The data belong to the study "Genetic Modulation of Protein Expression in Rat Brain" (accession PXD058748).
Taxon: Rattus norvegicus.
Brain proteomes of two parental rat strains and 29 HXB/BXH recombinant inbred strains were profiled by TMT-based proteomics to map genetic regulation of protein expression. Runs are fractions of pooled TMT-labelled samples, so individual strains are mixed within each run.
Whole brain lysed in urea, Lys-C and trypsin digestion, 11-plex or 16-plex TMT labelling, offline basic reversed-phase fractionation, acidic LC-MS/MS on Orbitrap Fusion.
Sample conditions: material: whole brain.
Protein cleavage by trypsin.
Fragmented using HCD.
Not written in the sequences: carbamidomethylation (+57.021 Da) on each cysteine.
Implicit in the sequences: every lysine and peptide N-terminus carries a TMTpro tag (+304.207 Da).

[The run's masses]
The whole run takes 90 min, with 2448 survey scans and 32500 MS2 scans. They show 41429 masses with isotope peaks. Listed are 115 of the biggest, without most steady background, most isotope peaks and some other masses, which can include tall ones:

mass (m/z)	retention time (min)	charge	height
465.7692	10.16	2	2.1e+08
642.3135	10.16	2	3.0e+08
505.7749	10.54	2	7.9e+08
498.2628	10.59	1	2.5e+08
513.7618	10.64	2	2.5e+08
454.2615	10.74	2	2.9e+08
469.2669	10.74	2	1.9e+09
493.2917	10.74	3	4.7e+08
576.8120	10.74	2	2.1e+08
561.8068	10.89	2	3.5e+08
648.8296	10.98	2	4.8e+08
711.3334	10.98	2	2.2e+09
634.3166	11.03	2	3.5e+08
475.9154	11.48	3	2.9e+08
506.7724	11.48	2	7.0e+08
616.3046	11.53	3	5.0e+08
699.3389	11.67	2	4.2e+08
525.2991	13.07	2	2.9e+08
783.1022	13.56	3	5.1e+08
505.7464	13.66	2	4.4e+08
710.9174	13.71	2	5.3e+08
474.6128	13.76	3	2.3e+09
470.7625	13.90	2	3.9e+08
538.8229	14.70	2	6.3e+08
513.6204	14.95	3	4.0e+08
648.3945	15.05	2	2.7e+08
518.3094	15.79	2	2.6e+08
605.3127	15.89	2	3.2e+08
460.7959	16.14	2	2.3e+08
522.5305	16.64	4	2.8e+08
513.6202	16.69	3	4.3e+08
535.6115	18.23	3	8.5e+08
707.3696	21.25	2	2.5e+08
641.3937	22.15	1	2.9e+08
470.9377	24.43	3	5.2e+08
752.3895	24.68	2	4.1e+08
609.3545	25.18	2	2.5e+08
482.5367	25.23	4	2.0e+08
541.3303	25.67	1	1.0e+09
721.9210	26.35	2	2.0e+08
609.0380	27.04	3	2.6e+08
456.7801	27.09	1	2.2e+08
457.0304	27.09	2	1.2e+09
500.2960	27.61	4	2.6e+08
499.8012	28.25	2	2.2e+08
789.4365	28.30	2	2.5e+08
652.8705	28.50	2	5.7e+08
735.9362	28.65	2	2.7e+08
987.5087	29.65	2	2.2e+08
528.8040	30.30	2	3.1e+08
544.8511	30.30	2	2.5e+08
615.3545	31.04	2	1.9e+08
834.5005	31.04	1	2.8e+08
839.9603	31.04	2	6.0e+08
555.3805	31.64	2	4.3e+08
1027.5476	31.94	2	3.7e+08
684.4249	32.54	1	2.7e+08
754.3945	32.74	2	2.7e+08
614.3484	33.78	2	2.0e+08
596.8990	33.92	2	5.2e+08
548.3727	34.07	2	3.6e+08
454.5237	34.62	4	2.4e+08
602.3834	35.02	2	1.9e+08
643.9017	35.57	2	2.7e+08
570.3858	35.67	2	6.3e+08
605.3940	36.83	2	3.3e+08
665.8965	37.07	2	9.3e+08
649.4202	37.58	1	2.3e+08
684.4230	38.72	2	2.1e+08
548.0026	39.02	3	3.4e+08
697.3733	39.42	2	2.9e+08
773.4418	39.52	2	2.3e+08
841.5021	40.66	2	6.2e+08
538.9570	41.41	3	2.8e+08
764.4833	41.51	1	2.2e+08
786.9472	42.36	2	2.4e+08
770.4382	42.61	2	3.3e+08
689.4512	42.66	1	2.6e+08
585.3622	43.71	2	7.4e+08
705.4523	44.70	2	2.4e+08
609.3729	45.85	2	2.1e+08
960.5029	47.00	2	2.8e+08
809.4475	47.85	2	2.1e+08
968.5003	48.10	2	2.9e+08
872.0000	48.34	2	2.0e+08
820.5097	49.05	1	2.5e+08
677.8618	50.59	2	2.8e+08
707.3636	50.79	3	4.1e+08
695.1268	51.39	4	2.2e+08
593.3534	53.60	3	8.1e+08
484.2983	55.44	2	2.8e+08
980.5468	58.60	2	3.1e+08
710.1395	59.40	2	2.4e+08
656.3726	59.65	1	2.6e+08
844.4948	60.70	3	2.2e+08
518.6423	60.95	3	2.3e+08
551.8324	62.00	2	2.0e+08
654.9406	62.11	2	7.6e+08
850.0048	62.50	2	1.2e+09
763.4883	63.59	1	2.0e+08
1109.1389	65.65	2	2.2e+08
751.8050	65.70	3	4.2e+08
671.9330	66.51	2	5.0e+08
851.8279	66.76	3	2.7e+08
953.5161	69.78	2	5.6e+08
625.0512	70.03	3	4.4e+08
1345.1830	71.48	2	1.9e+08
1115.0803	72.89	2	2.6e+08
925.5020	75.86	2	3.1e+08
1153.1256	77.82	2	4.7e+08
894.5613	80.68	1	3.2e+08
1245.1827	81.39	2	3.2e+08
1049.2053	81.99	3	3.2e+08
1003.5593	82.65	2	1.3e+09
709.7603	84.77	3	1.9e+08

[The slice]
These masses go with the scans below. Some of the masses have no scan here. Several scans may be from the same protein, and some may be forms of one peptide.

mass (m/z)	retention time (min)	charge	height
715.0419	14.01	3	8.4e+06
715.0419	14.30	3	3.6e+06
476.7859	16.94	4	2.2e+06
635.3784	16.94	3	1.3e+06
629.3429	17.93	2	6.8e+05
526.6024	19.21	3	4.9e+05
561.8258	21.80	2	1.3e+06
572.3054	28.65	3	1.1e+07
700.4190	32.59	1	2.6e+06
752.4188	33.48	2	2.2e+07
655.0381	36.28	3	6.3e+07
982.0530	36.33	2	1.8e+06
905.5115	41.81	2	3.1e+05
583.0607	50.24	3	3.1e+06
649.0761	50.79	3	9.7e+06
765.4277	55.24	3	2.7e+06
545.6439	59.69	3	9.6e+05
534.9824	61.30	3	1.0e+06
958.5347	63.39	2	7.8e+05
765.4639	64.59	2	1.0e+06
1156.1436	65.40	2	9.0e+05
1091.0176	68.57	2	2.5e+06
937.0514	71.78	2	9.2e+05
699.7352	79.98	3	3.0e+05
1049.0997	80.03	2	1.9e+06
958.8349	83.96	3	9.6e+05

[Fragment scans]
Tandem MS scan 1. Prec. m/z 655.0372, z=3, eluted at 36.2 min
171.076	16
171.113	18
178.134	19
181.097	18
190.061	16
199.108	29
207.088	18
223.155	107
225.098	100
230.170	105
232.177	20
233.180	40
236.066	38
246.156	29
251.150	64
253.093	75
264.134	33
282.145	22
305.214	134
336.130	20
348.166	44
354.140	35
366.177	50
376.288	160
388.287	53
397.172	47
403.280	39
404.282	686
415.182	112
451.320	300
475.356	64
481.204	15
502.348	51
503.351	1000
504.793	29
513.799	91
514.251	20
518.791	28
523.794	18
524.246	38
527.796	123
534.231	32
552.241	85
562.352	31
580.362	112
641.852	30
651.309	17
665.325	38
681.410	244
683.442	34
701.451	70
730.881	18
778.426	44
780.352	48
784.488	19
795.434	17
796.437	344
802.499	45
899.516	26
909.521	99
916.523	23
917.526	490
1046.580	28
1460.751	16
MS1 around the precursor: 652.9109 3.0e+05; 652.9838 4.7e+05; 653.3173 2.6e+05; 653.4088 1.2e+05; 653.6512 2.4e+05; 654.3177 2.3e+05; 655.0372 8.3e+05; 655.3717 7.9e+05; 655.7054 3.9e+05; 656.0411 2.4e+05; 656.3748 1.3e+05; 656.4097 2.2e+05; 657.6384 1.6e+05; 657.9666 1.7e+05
Peak assignments:
y1 +K: 451.320
y2 +E: 580.362
y3 +T: 681.410
y4 +D: 796.437
y5 +I: 909.521
y6 +H: 1046.580
y6^2: 523.794
y10: 1460.751
y10^2: 730.881
b1 +V: 404.282
b2 +V: 503.351
b4 +PT: 701.451
b5 +T: 802.499
b6 +D: 917.526
b7^2 +H: 527.796
b9^2 +ID: 641.852
y2-H2O: 562.352
y4-H2O: 778.426
b4-H2O: 683.442
b5-H2O: 784.488
b6-H2O: 899.516
b7-H2O^2: 518.791
a1: 376.288
a2: 475.356
internal PT-CO: 171.113
internal PT-H2O: 181.097
internal PT: 199.108
internal HI-CO: 223.155
internal DH-CO: 225.098
internal HI: 251.150
internal DH: 253.093
internal TDH-H2O: 336.130
internal TDH: 354.140
internal DHI: 366.177
internal PTTD: 415.182
internal DHID: 481.204
internal PTTDH: 552.241
internal PTTDHI: 665.325
tag ion: 305.214
Peptide candidates:
1) VVPTTDHIDTEK - 99%

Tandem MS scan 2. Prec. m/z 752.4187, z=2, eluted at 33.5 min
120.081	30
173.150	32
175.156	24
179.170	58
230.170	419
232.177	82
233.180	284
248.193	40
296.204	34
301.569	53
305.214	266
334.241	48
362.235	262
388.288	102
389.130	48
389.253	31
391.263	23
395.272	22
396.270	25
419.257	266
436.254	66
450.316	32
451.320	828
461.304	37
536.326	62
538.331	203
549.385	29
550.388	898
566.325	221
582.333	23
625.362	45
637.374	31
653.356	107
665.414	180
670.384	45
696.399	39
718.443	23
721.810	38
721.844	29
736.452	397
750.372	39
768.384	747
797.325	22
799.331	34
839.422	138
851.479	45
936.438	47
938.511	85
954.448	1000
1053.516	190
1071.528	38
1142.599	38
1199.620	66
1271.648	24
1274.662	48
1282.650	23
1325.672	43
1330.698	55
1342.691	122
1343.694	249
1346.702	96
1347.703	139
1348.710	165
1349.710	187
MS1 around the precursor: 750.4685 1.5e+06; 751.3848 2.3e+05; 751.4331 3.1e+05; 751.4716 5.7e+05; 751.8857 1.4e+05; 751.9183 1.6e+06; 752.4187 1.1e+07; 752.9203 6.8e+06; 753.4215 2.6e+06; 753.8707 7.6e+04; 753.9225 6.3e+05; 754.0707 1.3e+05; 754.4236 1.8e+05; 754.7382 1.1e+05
Peak assignments:
y1 +K: 451.320
y2 +V: 550.388
y3 +D: 665.414
y4 +A: 736.452
y5 +D: 851.479
y6 +S: 938.511
y8 +GF: 1142.599
b1 +G: 362.235
b2 +G: 419.257
b3 +F: 566.325
b4 +S: 653.356
b5 +D: 768.384
b6 +A: 839.422
b7 +D: 954.448
b8 +V: 1053.516
y4-H2O: 718.443
b5-H2O: 750.372
b7-H2O: 936.438
a1: 334.241
a2: 391.263
a3: 538.331
a4: 625.362
internal SDAD: 389.130
F immonium: 120.081
tag ion: 305.214
Peptide candidates:
1) GGFSDADVK - 99%

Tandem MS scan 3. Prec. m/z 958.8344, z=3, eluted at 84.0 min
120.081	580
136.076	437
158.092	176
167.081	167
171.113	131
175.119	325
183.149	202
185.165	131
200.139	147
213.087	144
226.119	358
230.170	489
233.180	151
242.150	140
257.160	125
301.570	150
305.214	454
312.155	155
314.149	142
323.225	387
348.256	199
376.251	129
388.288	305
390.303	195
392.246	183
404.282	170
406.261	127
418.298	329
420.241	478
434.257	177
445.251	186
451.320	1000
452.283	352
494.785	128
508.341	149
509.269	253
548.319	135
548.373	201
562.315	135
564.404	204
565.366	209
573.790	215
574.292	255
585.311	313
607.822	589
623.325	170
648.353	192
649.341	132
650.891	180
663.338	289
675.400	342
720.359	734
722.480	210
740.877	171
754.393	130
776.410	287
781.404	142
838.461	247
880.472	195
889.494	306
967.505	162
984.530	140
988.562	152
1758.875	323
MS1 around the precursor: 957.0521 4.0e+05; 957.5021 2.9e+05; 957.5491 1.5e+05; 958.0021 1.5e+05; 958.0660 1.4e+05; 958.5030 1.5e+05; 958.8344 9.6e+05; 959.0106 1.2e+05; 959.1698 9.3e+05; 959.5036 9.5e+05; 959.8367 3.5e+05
Peak assignments:
y1 +K: 451.320
b1 +D: 420.241
b3 +LD: 648.353
b4 +Q: 776.410
b5 +L: 889.494
b6 +V: 988.562
a1: 392.246
Y immonium: 136.076
tag ion: 305.214
Peptide candidates:
1) DLDQLVEMANYYALSHQQK - 90%

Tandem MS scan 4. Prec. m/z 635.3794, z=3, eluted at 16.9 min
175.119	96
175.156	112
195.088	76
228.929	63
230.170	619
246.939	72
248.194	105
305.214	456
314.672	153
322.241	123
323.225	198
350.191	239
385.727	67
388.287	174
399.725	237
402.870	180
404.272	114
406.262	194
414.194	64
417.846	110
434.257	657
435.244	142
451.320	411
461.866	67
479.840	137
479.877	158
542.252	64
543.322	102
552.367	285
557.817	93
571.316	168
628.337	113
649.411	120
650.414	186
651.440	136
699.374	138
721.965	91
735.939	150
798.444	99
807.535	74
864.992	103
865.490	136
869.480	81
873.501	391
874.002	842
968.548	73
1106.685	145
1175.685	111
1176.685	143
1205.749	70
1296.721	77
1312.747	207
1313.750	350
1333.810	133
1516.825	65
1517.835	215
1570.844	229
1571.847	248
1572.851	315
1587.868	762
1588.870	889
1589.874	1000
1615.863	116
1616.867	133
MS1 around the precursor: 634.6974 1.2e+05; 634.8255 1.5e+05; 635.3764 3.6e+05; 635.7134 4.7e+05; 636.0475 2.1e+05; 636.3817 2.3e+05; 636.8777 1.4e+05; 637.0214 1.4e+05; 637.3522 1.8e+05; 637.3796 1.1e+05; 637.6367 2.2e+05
Peak assignments:
y1 +K: 451.320
y2 +T: 552.367
y3 +V: 651.440
y4 +R: 807.535
y4^2: 404.272
y7 +AVE: 1106.685
y8 +V: 1205.749
y10 +GA: 1333.810
y11^2 +H: 735.939
b1 +E: 434.257
b2 +H: 571.316
b3 +G: 628.337
b3^2: 314.672
b4 +A: 699.374
b4^2: 350.191
b5 +V: 798.444
b5^2: 399.725
b6 +A: 869.480
b6^2: 435.244
b7 +V: 968.548
a1: 406.262
a2: 543.322
tag ion: 305.214
Peptide candidates:
1) EHGAVAVERVTK - 99%

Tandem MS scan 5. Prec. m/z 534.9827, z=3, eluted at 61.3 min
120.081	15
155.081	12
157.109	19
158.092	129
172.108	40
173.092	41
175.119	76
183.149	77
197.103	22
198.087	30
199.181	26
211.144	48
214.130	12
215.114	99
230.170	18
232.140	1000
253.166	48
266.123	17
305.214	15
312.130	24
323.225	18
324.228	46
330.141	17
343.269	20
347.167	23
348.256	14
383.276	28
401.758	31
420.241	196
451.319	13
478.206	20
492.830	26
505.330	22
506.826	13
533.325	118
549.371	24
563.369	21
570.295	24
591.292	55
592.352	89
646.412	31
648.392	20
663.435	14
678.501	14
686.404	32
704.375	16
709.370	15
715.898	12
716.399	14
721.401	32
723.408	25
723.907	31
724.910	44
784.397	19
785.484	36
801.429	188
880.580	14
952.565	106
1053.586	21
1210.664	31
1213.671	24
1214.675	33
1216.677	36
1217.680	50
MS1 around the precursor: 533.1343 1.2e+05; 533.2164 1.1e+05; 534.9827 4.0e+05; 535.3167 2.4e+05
Peak assignments:
y1 +R: 175.119
y2 +G: 232.140
y3 +D: 347.167
y4 +M: 478.206
y5 +L: 591.292
y6 +I: 704.375
y7 +P: 801.429
y10^2 +ILR: 592.352
b1 +D: 420.241
b2 +I: 533.325
b3 +L: 646.412
b4^2 +R: 401.758
b6^2 +PI: 506.826
b7^2 +L: 563.369
b9^2 +MD: 686.404
y1-H2O: 157.109
y1-NH3: 158.092
y2-H2O: 214.130
y2-NH3: 215.114
y3-NH3: 330.141
y7-NH3: 784.397
y9-NH3: 1053.586
b4-NH3: 785.484
a2: 505.330
internal PI-CO: 183.149
internal PI: 211.144
internal PIL: 324.228
internal ILR: 383.276
internal PILMD: 570.295
tag ion: 305.214
Peptide candidates:
1) DILRPILMDGR - 99%

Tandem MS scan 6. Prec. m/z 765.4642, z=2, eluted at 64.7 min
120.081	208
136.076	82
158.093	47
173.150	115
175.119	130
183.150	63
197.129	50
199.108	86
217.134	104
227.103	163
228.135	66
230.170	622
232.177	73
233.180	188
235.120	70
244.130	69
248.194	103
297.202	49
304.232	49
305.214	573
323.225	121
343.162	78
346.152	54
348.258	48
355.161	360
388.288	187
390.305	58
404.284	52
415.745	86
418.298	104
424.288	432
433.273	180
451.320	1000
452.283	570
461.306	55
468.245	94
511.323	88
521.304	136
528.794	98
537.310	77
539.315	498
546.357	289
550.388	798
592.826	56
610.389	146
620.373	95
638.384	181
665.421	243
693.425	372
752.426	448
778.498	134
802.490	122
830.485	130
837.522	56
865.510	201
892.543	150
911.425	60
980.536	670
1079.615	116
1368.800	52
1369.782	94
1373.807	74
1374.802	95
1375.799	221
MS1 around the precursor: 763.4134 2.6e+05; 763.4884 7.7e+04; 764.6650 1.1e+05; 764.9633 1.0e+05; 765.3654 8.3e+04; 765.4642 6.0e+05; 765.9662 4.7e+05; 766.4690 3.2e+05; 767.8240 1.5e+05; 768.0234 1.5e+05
Peak assignments:
y1 +K: 451.320
y2 +V: 550.388
y3 +D: 665.421
y4 +L: 778.498
y5 +N: 892.543
b1 +F: 452.283
b2 +S: 539.315
b3 +V: 638.384
b4 +N: 752.426
b5 +L: 865.510
b6 +D: 980.536
b7 +V: 1079.615
b2-H2O: 521.304
b3-H2O: 620.373
a1: 424.288
a2: 511.323
a3: 610.389
internal NL: 228.135
internal NLD: 343.162
F immonium: 120.081
tag ion: 305.214
Peptide candidates:
1) FSVNLDVK - 99%

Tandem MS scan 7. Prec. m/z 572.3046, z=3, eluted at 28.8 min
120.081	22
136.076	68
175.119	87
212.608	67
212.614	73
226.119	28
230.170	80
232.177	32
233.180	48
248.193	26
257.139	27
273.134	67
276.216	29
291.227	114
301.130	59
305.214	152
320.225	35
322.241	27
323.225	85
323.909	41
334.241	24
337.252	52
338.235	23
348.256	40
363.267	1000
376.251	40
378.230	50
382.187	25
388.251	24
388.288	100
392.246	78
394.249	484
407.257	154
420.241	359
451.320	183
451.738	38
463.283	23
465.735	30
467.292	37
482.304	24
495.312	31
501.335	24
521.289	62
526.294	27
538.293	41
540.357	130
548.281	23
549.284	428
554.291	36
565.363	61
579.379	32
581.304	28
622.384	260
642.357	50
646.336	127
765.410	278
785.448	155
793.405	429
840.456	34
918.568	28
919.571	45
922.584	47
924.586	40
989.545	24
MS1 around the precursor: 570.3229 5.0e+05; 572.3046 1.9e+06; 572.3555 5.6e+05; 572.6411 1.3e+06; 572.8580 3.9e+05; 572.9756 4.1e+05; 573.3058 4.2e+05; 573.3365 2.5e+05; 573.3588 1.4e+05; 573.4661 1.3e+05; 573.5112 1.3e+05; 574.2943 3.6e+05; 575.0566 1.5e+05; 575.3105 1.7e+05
Peak assignments:
y1 +K: 451.320
y2 +N: 565.363
y3 +G: 622.384
y4 +Y: 785.448
b1 +D: 420.241
b2 +E: 549.284
b3 +P: 646.336
b4 +F: 793.405
b5^2 +H: 465.735
a1: 392.246
a2: 521.289
a4: 765.410
internal PFH: 382.187
F immonium: 120.081
Y immonium: 136.076
tag ion: 305.214
Peptide candidates:
1) DEPFHYGNK - 99%

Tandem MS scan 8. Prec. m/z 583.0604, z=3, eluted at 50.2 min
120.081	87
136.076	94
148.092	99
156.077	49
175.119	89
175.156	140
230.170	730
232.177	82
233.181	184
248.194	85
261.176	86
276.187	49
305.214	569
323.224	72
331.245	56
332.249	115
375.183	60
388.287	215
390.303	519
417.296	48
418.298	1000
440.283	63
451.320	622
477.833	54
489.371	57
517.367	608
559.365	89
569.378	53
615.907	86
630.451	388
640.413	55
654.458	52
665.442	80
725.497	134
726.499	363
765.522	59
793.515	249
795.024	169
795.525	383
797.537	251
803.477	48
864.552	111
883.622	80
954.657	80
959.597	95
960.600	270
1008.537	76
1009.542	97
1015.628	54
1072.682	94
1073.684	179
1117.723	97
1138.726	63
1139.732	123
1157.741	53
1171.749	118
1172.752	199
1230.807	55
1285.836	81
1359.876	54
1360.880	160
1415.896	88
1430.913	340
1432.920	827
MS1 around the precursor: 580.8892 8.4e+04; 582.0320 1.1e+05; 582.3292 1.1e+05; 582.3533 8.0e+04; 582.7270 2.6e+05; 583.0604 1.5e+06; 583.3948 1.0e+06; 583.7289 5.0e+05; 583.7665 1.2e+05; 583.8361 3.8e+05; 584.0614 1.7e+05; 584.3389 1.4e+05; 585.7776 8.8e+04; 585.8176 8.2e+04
Peak assignments:
y1 +K: 451.320
y2 +K: 883.622
y3 +A: 954.657
y3^2: 477.833
y4 +Y: 1117.723
y4^2: 559.365
y5 +L: 1230.807
y5^2: 615.907
y6^2 +V: 665.442
b1 +I: 418.298
b2 +V: 517.367
b3 +L: 630.451
b4 +Y: 793.515
b5 +A: 864.552
b6-NH3^2: 640.413
a1: 390.303
a2: 489.371
a4: 765.522
Y immonium: 136.076
tag ion: 305.214
Peptide candidates:
1) IVLYAKK - 99%

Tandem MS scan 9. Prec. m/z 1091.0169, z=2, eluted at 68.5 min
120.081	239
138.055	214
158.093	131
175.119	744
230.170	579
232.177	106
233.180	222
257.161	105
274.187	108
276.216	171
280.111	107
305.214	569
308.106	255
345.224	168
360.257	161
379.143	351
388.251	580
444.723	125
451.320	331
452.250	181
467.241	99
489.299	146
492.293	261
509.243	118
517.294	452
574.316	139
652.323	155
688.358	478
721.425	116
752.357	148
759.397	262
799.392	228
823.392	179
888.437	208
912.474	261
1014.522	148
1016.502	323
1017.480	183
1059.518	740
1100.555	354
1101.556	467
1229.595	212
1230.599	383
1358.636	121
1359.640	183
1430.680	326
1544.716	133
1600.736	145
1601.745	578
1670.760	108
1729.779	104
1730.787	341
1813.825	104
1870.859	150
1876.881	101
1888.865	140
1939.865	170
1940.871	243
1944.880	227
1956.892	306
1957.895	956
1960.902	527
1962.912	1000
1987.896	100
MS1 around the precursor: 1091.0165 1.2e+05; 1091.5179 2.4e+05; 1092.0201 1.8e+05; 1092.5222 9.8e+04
Peak assignments:
y1 +R: 175.119
y2 +V: 274.187
y3 +A: 345.224
y4 +F: 492.293
y5 +C: 652.323
y6 +F: 799.392
y7 +L: 912.474
y9 +ST: 1100.555
y10 +E: 1229.595
y11 +E: 1358.636
y14 +GNA: 1600.736
y15 +E: 1729.779
b1 +M(ox): 452.250
b4 +EGN: 752.357
b5 +A: 823.392
y1-NH3: 158.093
y2-NH3: 257.161
b2-CH4SO: 517.294
b3-CH4SO: 574.316
b4-CH4SO: 688.358
b5-CH4SO: 759.397
b6-CH4SO: 888.437
b7-CH4SO: 1017.480
internal CFA: 379.143
F immonium: 120.081
tag ion: 305.214
y9+i: 1101.556
y11+i: 1359.640
Peptide candidates:
1) M(ox)EGNAEESTLFCFAVR - 99%

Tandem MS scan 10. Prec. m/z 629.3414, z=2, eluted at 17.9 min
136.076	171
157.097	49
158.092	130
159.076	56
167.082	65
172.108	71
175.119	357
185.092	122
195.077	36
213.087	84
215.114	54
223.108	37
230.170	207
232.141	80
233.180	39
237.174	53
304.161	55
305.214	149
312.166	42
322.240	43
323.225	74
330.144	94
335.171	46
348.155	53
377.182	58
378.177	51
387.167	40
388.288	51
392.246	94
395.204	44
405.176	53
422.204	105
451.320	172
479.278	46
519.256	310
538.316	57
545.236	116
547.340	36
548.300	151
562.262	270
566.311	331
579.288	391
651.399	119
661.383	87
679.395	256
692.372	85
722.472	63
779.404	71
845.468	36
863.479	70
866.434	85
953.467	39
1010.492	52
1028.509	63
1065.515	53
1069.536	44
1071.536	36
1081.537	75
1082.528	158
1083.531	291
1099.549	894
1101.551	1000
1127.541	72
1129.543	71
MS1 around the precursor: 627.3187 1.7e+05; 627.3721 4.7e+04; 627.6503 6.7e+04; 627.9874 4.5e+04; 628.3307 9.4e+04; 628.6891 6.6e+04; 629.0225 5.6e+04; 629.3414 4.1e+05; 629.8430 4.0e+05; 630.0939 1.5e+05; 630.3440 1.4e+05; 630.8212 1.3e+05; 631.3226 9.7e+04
Peak assignments:
y1 +R: 175.119
y2 +G: 232.141
y3 +Y: 395.204
y5 +PS: 579.288
y6 +L: 692.372
y7 +S: 779.404
y8 +S: 866.434
b1 +S: 392.246
b2 +S: 479.278
b3 +S: 566.311
b4 +L: 679.395
b6 +PS: 863.479
y1-NH3: 158.092
y2-NH3: 215.114
y3-NH3: 378.177
y5-NH3: 562.262
b3-H2O: 548.300
b4-H2O: 661.383
b6-H2O: 845.468
a3: 538.316
a4: 651.399
internal PSY-H2O: 330.144
internal PSY: 348.155
internal PSYG: 405.176
Y immonium: 136.076
tag ion: 305.214
Peptide candidates:
1) SSSLPSYGR - 99%

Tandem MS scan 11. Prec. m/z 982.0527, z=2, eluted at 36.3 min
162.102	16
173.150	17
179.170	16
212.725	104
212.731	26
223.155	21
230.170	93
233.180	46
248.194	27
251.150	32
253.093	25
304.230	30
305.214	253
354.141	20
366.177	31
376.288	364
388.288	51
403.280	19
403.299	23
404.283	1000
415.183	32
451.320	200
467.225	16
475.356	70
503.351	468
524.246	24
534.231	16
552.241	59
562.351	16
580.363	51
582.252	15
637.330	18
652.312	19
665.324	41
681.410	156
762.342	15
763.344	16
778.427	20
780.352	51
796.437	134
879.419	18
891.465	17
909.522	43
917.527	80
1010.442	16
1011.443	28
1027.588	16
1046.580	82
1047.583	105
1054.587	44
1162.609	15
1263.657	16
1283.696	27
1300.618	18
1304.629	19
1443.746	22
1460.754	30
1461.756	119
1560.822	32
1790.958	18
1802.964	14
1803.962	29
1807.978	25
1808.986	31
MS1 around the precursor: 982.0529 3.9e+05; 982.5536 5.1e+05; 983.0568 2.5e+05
The same neutral mass as scan 1, in a different charge state and at about the same time. Shared peaks include that scan's b6, y1, y2, y3, y4, y5, y6 and y10.
Peak assignments:
y1 +K: 451.320
y2 +E: 580.363
y3 +T: 681.410
y4 +D: 796.437
y5 +I: 909.522
y6 +H: 1046.580
y10: 1460.754
b1 +V: 404.283
b2 +V: 503.351
b6: 917.527
b7 +H: 1054.587
y2-H2O: 562.351
y4-H2O: 778.427
a1: 376.288
a2: 475.356
internal HI-CO: 223.155
internal HI: 251.150
internal DH: 253.093
internal TDH: 354.141
internal DHI: 366.177
internal PTTD: 415.183
internal TDHI: 467.225
internal PTTDH: 552.241
internal PTTDHI: 665.324
tag ion: 305.214
y6+i: 1047.583
Peptide candidates:
1) VVPTTDHIDTEK - 99%

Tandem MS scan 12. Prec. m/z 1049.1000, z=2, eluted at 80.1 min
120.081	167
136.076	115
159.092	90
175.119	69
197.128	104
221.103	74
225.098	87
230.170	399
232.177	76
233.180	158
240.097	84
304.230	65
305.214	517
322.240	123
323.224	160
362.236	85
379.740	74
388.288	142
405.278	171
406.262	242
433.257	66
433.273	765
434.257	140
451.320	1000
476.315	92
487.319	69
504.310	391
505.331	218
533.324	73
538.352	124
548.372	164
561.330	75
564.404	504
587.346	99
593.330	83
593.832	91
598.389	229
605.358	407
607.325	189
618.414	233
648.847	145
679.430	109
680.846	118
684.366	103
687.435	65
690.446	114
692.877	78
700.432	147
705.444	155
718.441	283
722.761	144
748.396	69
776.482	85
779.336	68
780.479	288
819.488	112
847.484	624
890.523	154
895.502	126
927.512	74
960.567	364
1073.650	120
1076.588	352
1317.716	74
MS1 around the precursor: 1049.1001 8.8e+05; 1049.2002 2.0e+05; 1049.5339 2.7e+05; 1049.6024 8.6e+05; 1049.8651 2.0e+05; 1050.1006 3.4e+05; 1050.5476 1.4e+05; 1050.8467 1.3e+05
Peak assignments:
y1 +K: 451.320
y2 +L: 564.404
y3 +D: 679.430
y4 +T: 780.479
y5 +D: 895.502
b1 +Q: 433.273
b2 +A: 504.310
b3 +T: 605.358
b4 +L: 718.441
b5 +E: 847.484
b6 +L: 960.567
b7 +L: 1073.650
b9 +ED: 1317.716
b3-H2O: 587.346
b4-H2O: 700.432
a1: 405.278
a2: 476.315
a4: 690.446
a5: 819.488
tag ion: 305.214
Peptide candidates:
1) QATLELLEDTDLK - 99%

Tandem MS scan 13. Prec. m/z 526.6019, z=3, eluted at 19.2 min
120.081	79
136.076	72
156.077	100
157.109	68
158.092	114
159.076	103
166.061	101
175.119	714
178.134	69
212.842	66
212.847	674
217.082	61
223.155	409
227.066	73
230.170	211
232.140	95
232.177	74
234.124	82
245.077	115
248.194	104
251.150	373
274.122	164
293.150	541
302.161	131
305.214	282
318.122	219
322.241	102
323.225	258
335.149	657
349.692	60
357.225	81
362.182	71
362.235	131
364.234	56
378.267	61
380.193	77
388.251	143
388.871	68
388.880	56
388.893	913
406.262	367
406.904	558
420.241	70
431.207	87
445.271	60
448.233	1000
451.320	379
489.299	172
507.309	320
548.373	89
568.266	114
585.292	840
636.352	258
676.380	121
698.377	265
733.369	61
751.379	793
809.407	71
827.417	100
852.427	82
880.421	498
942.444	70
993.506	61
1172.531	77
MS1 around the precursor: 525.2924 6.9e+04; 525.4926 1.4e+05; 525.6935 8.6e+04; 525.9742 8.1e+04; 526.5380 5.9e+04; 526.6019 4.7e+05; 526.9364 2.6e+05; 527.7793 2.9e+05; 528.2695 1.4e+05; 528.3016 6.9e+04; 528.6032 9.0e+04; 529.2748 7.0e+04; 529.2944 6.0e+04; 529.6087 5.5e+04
Peak assignments:
y1 +R: 175.119
y2 +C: 335.149
y3 +I: 448.233
y4 +H: 585.292
y4^2: 293.150
y5 +I: 698.377
y5^2: 349.692
y6 +E: 827.417
y7 +D: 942.444
y9 +TE: 1172.531
b1 +T: 406.262
b2 +T: 507.309
b3 +E: 636.352
b4 +D: 751.379
b5 +E: 880.421
b6 +I: 993.506
y1-H2O: 157.109
y1-NH3: 158.092
y2-NH3: 318.122
y3-NH3: 431.207
y4-NH3: 568.266
y6-H2O: 809.407
b2-H2O: 489.299
b4-H2O: 733.369
a1: 378.267
a5: 852.427
internal ED-CO: 217.082
internal IH-CO: 223.155
internal ED-H2O: 227.066
internal ED: 245.077
internal IH: 251.150
internal IC: 274.122
internal EIH-H2O: 362.182
internal IHI: 364.234
internal EIH: 380.193
tag ion: 305.214
Peptide candidates:
1) TTEDEIHICR - 99%

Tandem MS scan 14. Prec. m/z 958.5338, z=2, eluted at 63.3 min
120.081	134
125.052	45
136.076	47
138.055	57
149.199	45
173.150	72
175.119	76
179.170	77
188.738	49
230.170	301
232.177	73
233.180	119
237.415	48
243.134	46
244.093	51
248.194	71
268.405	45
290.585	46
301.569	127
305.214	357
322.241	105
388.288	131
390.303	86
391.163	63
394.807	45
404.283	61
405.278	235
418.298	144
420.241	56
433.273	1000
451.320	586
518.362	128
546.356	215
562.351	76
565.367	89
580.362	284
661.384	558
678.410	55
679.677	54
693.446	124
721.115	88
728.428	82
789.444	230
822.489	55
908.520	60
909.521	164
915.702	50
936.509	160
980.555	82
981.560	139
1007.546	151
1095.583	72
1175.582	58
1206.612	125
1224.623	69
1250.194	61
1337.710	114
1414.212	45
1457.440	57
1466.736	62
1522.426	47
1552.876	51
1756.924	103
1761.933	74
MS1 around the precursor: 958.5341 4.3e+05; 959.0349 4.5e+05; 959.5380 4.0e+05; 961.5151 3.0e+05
Peak assignments:
y1 +K: 451.320
y2 +E: 580.362
y3 +I: 693.446
y4 +E: 822.489
y5 +S: 909.521
y6 +A: 980.555
b1 +Q: 433.273
b2 +I: 546.356
b3 +D: 661.384
b4 +Q: 789.444
b5 +F: 936.509
b6 +A: 1007.546
y2-H2O: 562.351
a1: 405.278
a2: 518.362
a5: 908.520
internal EI: 243.134
internal DQ: 244.093
internal DQF: 391.163
F immonium: 120.081
tag ion: 305.214
Peptide candidates:
1) QIDQFASEIEK - 99%

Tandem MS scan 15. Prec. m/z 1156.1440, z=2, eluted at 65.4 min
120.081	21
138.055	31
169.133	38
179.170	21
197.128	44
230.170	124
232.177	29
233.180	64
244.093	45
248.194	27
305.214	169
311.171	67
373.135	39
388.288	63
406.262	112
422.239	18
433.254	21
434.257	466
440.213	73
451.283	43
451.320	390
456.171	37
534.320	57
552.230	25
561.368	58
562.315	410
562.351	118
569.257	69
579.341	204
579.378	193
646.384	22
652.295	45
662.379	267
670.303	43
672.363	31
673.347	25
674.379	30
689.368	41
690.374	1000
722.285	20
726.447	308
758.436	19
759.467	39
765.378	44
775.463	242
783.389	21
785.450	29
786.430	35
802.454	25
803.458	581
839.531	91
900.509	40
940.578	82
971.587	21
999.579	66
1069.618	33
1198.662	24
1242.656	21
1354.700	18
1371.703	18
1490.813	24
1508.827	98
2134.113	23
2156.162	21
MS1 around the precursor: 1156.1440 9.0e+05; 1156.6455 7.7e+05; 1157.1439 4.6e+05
Peak assignments:
y1 +K: 451.320
y2 +Q: 579.378
y3 +F: 726.447
y4 +L: 839.531
y5 +T: 940.578
y6 +E: 1069.618
y7 +E: 1198.662
y10 +PVN: 1508.827
b1 +E: 434.257
b2 +Q: 562.315
b3 +Q: 690.374
b4 +L: 803.458
b5 +P: 900.509
b6 +V: 999.579
b8 +NE: 1242.656
b9 +E: 1371.703
y2-H2O: 561.368
y2-NH3: 562.351
y10-H2O: 1490.813
y11-H2O^2: 802.454
b3-H2O: 672.363
b3-NH3: 673.347
b4-H2O: 785.450
b4-NH3: 786.430
a1: 406.262
a2: 534.320
a3: 662.379
a4: 775.463
a6: 971.587
internal PV-CO: 169.133
internal PV: 197.128
internal NE: 244.093
internal PVN: 311.171
internal NEE: 373.135
internal PVNE: 440.213
internal PVNEE: 569.257
internal PVNEET: 670.303
F immonium: 120.081
tag ion: 305.214
Peptide candidates:
1) EQQLPVNEETLFQK - 99%

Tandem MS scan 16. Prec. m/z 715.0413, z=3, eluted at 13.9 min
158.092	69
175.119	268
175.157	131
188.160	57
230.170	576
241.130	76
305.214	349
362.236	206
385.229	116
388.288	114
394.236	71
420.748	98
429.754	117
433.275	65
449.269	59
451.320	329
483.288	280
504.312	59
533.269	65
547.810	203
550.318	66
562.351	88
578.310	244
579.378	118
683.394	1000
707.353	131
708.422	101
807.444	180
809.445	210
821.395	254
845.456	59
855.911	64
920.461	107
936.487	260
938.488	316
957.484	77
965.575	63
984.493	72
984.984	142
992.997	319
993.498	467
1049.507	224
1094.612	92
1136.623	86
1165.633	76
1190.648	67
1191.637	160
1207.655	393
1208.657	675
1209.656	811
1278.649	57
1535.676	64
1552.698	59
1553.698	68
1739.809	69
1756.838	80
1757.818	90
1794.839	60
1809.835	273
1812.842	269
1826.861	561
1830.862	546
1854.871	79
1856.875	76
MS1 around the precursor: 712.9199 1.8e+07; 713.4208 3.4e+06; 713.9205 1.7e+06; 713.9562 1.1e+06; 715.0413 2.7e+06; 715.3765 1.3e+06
Peak assignments:
y1 +K: 451.320
y2 +Q: 579.378
y3 +E: 708.422
y5 +TR: 965.575
y5^2: 483.288
y6 +E: 1094.612
y6^2: 547.810
b1 +G: 362.236
b2 +S: 449.269
b3 +E: 578.310
b4 +E: 707.353
b5 +N: 821.395
b7 +LD: 1049.507
y2-NH3: 562.351
y7-H2O: 1191.637
a3: 550.318
tag ion: 305.214
Peptide candidates:
1) GSEENLDETREQK - 99%

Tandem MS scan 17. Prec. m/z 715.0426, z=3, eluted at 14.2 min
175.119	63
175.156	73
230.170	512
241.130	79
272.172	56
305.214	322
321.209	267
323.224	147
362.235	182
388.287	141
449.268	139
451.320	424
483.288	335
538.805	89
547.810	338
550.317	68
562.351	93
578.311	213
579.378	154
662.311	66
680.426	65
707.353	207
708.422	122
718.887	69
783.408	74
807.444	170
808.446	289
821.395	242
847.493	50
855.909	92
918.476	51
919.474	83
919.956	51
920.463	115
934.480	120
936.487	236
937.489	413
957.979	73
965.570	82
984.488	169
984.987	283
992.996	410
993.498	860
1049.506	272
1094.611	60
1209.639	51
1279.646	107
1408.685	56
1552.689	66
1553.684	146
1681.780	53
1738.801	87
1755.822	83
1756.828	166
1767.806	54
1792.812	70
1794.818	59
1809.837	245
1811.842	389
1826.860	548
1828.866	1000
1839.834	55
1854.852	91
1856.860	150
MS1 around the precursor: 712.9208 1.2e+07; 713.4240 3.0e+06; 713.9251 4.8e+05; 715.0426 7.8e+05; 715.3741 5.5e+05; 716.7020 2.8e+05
Same precursor as scan 16 and at about the same time. The peaks in common include scan 16's b7, y1, y2, y3, y5, y5^2, y6 and y6^2.
Peak assignments:
y1 +K: 451.320
y2 +Q: 579.378
y3 +E: 708.422
y5 +TR: 965.570
y5^2: 483.288
y6 +E: 1094.611
y6^2: 547.810
y7 +D: 1209.639
y9^2 +NL: 718.887
y10^2 +E: 783.408
b1 +G: 362.235
b2 +S: 449.268
b3 +E: 578.311
b4 +E: 707.353
b5 +N: 821.395
b6 +L: 934.480
b7 +D: 1049.506
y2-NH3: 562.351
y4-NH3: 847.493
y6-H2O^2: 538.805
a3: 550.317
tag ion: 305.214
Peptide candidates:
1) GSEENLDETREQK - 99%

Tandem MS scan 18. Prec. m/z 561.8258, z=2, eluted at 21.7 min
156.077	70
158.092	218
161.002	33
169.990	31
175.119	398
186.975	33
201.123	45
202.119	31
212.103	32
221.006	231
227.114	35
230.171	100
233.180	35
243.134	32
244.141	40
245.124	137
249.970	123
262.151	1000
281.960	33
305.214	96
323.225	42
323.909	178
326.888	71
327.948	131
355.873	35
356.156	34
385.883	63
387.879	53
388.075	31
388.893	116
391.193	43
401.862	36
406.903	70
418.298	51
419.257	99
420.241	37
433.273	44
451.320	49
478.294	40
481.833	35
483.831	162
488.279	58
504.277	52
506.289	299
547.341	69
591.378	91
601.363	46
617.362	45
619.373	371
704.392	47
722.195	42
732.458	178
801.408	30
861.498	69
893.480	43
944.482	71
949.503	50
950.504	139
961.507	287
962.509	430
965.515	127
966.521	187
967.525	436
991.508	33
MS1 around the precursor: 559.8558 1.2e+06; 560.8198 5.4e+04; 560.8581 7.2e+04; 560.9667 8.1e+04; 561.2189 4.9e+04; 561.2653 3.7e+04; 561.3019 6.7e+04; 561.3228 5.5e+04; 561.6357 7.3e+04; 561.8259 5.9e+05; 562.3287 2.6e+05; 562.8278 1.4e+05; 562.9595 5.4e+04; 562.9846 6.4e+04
Peak assignments:
y1 +R: 175.119
y2 +S: 262.151
y3 +E: 391.193
y4 +L: 504.277
y5 +L: 617.362
y6 +S: 704.392
b1 +N: 419.257
b2 +S: 506.289
b3 +L: 619.373
b4 +L: 732.458
b5 +E: 861.498
y1-NH3: 158.092
y2-H2O: 244.141
y2-NH3: 245.124
b2-H2O: 488.279
b3-H2O: 601.363
a2: 478.294
a3: 591.378
internal SL: 201.123
internal LE: 243.134
tag ion: 305.214
Peptide candidates:
1) NSLLESR - 99%

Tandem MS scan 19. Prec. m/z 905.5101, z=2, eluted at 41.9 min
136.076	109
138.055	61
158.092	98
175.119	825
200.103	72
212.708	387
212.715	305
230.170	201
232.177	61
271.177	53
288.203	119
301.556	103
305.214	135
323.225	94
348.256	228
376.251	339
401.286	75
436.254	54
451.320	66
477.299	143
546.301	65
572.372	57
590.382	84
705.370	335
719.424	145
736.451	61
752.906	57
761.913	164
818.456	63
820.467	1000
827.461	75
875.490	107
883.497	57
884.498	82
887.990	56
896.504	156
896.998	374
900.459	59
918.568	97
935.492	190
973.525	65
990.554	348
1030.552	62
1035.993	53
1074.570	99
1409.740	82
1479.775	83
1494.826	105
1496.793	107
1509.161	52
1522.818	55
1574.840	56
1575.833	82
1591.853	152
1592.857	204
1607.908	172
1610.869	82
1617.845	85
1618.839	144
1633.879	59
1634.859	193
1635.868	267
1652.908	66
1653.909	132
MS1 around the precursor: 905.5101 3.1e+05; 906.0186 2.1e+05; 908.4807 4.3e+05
Peak assignments:
y1 +R: 175.119
y2 +L: 288.203
y3 +I: 401.286
y7: 820.467
y8 +D: 935.492
y9^2 +R: 546.301
b1 +A: 376.251
b2 +T: 477.299
b3 +I: 590.382
b4 +E: 719.424
b6 +RD: 990.554
b10: 1409.740
b10^2: 705.370
b11 +I: 1522.818
b11^2: 761.913
b12^2 +L: 818.456
y1-NH3: 158.092
y2-NH3: 271.177
y9-NH3: 1074.570
b3-H2O: 572.372
b6-NH3: 973.525
b7-NH3: 1030.552
b11-H2O^2: 752.906
a1: 348.256
a11: 1494.826
prec-H2O^2: 896.504
prec-NH3^2: 896.998
internal AQ: 200.103
Y immonium: 136.076
tag ion: 305.214
Peptide candidates:
1) ATIERDGYAQILR - 99%

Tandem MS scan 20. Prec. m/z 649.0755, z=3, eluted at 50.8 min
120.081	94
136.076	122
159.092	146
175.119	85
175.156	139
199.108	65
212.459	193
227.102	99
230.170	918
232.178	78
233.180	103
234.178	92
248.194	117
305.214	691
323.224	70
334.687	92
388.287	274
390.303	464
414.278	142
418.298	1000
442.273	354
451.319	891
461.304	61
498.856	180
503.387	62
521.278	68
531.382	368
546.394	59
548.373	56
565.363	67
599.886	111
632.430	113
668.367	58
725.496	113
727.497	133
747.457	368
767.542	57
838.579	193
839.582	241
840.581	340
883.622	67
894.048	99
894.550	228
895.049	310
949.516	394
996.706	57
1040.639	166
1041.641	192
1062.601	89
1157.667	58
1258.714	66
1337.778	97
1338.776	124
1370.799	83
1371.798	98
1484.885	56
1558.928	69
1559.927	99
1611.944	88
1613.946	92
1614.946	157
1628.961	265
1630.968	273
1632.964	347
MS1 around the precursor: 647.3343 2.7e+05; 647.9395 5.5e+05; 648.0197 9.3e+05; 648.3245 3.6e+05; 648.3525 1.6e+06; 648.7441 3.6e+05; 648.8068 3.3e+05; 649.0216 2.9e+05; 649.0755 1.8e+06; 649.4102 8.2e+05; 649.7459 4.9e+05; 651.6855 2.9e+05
Peak assignments:
y1 +K: 451.319
y2 +K: 883.622
y3 +L: 996.706
y3^2: 498.856
y5^2 +SD: 599.886
b1 +L: 418.298
b2 +L: 531.382
b3 +T: 632.430
b4 +D: 747.457
b6 +SD: 949.516
b7 +L: 1062.601
a1: 390.303
a2: 503.387
tag ion: 305.214
Peptide candidates:
1) LLTDSDLKK - 99%

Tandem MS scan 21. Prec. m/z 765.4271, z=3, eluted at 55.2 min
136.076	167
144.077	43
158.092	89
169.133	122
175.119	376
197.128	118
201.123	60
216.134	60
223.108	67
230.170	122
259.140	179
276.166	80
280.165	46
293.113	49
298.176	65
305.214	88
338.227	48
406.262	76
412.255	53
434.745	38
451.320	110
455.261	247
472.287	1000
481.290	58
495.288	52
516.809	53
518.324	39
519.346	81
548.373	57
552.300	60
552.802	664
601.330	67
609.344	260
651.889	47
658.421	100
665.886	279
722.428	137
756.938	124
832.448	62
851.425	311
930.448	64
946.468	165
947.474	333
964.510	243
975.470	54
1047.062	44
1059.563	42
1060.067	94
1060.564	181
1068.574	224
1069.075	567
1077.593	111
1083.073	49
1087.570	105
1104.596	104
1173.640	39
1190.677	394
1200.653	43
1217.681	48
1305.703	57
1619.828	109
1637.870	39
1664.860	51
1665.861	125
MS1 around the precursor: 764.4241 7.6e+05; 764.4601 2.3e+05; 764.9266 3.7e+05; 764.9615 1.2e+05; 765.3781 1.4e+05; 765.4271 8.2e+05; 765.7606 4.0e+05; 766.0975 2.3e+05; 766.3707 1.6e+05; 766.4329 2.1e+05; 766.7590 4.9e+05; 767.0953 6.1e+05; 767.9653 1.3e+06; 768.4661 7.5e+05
Peak assignments:
y1 +R: 175.119
y2 +T: 276.166
y4 +PV: 472.287
y5 +E: 601.330
y7 +SY: 851.425
y8 +L: 964.510
y9 +I: 1077.593
y10 +L: 1190.677
y11 +D: 1305.703
y14 +GQE: 1619.828
b1 +T: 406.262
b2 +L: 519.346
b3^2 +R: 338.227
b6^2 +GQE: 495.288
b7 +D: 1104.596
b7^2: 552.802
b8 +L: 1217.681
b8^2: 609.344
b9^2 +I: 665.886
b10^2 +L: 722.428
y1-NH3: 158.092
y2-NH3: 259.140
y4-NH3: 455.261
y8-NH3: 947.474
y10-NH3: 1173.640
b3-NH3: 658.421
b7-NH3: 1087.570
b8-NH3: 1200.653
b11-H2O^2: 756.938
internal PV-CO: 169.133
internal PV: 197.128
internal LS: 201.123
internal PVT-H2O: 280.165
internal YE: 293.113
internal PVT: 298.176
Y immonium: 136.076
tag ion: 305.214
Peptide candidates:
1) TLRGQEDLILSYEPVTR - 99%

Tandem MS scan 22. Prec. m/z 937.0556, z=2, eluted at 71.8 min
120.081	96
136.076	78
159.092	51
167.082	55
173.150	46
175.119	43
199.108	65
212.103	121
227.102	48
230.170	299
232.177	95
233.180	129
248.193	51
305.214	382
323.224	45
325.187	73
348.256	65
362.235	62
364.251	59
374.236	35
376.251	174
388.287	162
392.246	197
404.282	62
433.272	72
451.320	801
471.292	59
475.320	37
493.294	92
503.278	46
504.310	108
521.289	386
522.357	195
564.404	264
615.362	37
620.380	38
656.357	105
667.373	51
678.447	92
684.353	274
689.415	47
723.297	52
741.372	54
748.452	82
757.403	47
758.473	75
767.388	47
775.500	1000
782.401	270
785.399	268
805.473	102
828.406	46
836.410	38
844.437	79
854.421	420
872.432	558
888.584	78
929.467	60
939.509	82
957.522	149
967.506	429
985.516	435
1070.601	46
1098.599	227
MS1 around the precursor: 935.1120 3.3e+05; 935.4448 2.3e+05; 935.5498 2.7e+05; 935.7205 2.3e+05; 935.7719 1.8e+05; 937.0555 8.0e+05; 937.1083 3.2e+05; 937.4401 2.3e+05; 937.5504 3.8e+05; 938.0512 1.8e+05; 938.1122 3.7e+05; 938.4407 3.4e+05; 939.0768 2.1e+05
Peak assignments:
y1 +K: 451.320
y2 +L: 564.404
y3 +N: 678.447
y4 +P: 775.500
y5 +I: 888.584
b1 +S: 392.246
b2 +E: 521.289
b3 +Y: 684.353
b4 +T: 785.399
b5 +S: 872.432
b6 +L: 985.516
b7 +I: 1098.599
y4-NH3: 758.473
b2-H2O: 503.278
b4-H2O: 767.388
b5-H2O: 854.421
b6-H2O: 967.506
a1: 364.251
a2: 493.294
a3: 656.357
a4: 757.403
a5: 844.437
a6: 957.522
a7: 1070.601
internal PN: 212.103
internal IPN: 325.187
Y immonium: 136.076
tag ion: 305.214
Peptide candidates:
1) SEYTSLIPNLK - 90%

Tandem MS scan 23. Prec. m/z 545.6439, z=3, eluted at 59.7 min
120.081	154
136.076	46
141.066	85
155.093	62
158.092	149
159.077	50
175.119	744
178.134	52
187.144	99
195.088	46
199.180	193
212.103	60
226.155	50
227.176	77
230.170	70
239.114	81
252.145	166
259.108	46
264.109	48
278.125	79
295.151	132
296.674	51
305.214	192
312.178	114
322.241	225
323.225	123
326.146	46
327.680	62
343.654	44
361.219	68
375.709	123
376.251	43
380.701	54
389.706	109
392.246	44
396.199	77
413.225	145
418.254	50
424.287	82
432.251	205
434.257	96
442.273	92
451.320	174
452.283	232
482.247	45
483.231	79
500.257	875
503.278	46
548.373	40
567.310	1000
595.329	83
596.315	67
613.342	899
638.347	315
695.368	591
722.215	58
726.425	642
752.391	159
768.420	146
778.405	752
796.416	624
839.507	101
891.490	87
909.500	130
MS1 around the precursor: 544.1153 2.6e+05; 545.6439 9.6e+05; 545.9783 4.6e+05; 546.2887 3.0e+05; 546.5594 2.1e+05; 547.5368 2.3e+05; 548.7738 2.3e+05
Peak assignments:
y1 +R: 175.119
y2 +H: 312.178
y3 +T: 413.225
y4 +S: 500.257
y5 +L: 613.342
y6 +L: 726.425
y7 +L: 839.507
b1 +F: 452.283
b2 +D: 567.310
b3 +A: 638.347
b4 +G: 695.368
b5 +T: 796.416
b6 +L: 909.500
y1-NH3: 158.092
y2-NH3: 295.151
y3-NH3: 396.199
y4-H2O: 482.247
y4-NH3: 483.231
y5-H2O: 595.329
y5-NH3: 596.315
b5-H2O: 778.405
b6-H2O: 891.490
a1: 424.287
a5: 768.420
internal GT-H2O: 141.066
internal GT: 159.077
internal LL-CO: 199.180
internal LL: 227.176
internal TH: 239.114
internal STH: 326.146
F immonium: 120.081
tag ion: 305.214
Peptide candidates:
1) FDAGTLLLSTHR - 99%

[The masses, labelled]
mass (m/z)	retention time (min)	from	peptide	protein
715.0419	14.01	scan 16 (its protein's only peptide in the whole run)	GSEENLDETREQK	Add1 (rests on one peptide)
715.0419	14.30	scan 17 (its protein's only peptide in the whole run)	GSEENLDETREQK	Add1 (rests on one peptide)
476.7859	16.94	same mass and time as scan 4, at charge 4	EHGAVAVERVTK	Nsfl1c
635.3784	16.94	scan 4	EHGAVAVERVTK	Nsfl1c
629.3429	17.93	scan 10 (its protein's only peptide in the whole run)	SSSLPSYGR	Dmtn (rests on one peptide)
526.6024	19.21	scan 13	TTEDEIHICR	Ldlr
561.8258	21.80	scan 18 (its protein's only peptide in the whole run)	NSLLESR	Iqsec3 (rests on one peptide)
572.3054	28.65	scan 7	DEPFHYGNK	Prickle2
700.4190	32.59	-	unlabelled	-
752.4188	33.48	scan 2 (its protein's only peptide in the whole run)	GGFSDADVK	Thrap3 (rests on one peptide)
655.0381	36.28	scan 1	VVPTTDHIDTEK	Tiprl
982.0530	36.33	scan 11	VVPTTDHIDTEK	Tiprl
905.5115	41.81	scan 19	ATIERDGYAQILR	Aco2
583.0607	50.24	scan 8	IVLYAKK	Cltc
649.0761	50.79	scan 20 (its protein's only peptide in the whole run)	LLTDSDLKK	Pals2 (rests on one peptide)
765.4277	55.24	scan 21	TLRGQEDLILSYEPVTR	Dlg2
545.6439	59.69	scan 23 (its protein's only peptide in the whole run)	FDAGTLLLSTHR	Vps36 (rests on one peptide)
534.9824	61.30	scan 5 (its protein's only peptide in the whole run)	DILRPILMDGR	Vwa5al1 (rests on one peptide)
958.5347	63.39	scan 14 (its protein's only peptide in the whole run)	QIDQFASEIEK	Bdh2 (rests on one peptide)
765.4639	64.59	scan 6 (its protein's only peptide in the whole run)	FSVNLDVK	Cryab (rests on one peptide)
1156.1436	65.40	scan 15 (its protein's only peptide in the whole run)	EQQLPVNEETLFQK	Pogz (rests on one peptide)
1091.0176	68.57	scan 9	M(ox)EGNAEESTLFCFAVR	Cltc
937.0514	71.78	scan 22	SEYTSLIPNLK	Ldlr
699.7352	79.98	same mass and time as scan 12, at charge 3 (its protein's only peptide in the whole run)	QATLELLEDTDLK	Kndc1 (rests on one peptide)
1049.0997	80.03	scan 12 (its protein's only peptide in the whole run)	QATLELLEDTDLK	Kndc1 (rests on one peptide)
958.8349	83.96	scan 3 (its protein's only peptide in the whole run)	DLDQLVEMANYYALSHQQK	Slc8a3 (rests on one peptide)

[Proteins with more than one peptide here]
- Scans 8 and 9: 2 peptides of Clathrin heavy chain 1 (Cltc, P11442). These scans cover residues 206-221 and 501-507 of its 1675 residues.
- Scans 13 and 22: 2 peptides of Low-density lipoprotein receptor (Ldlr, P35952). These scans cover residues 418-428 and 850-859 of its 879 residues.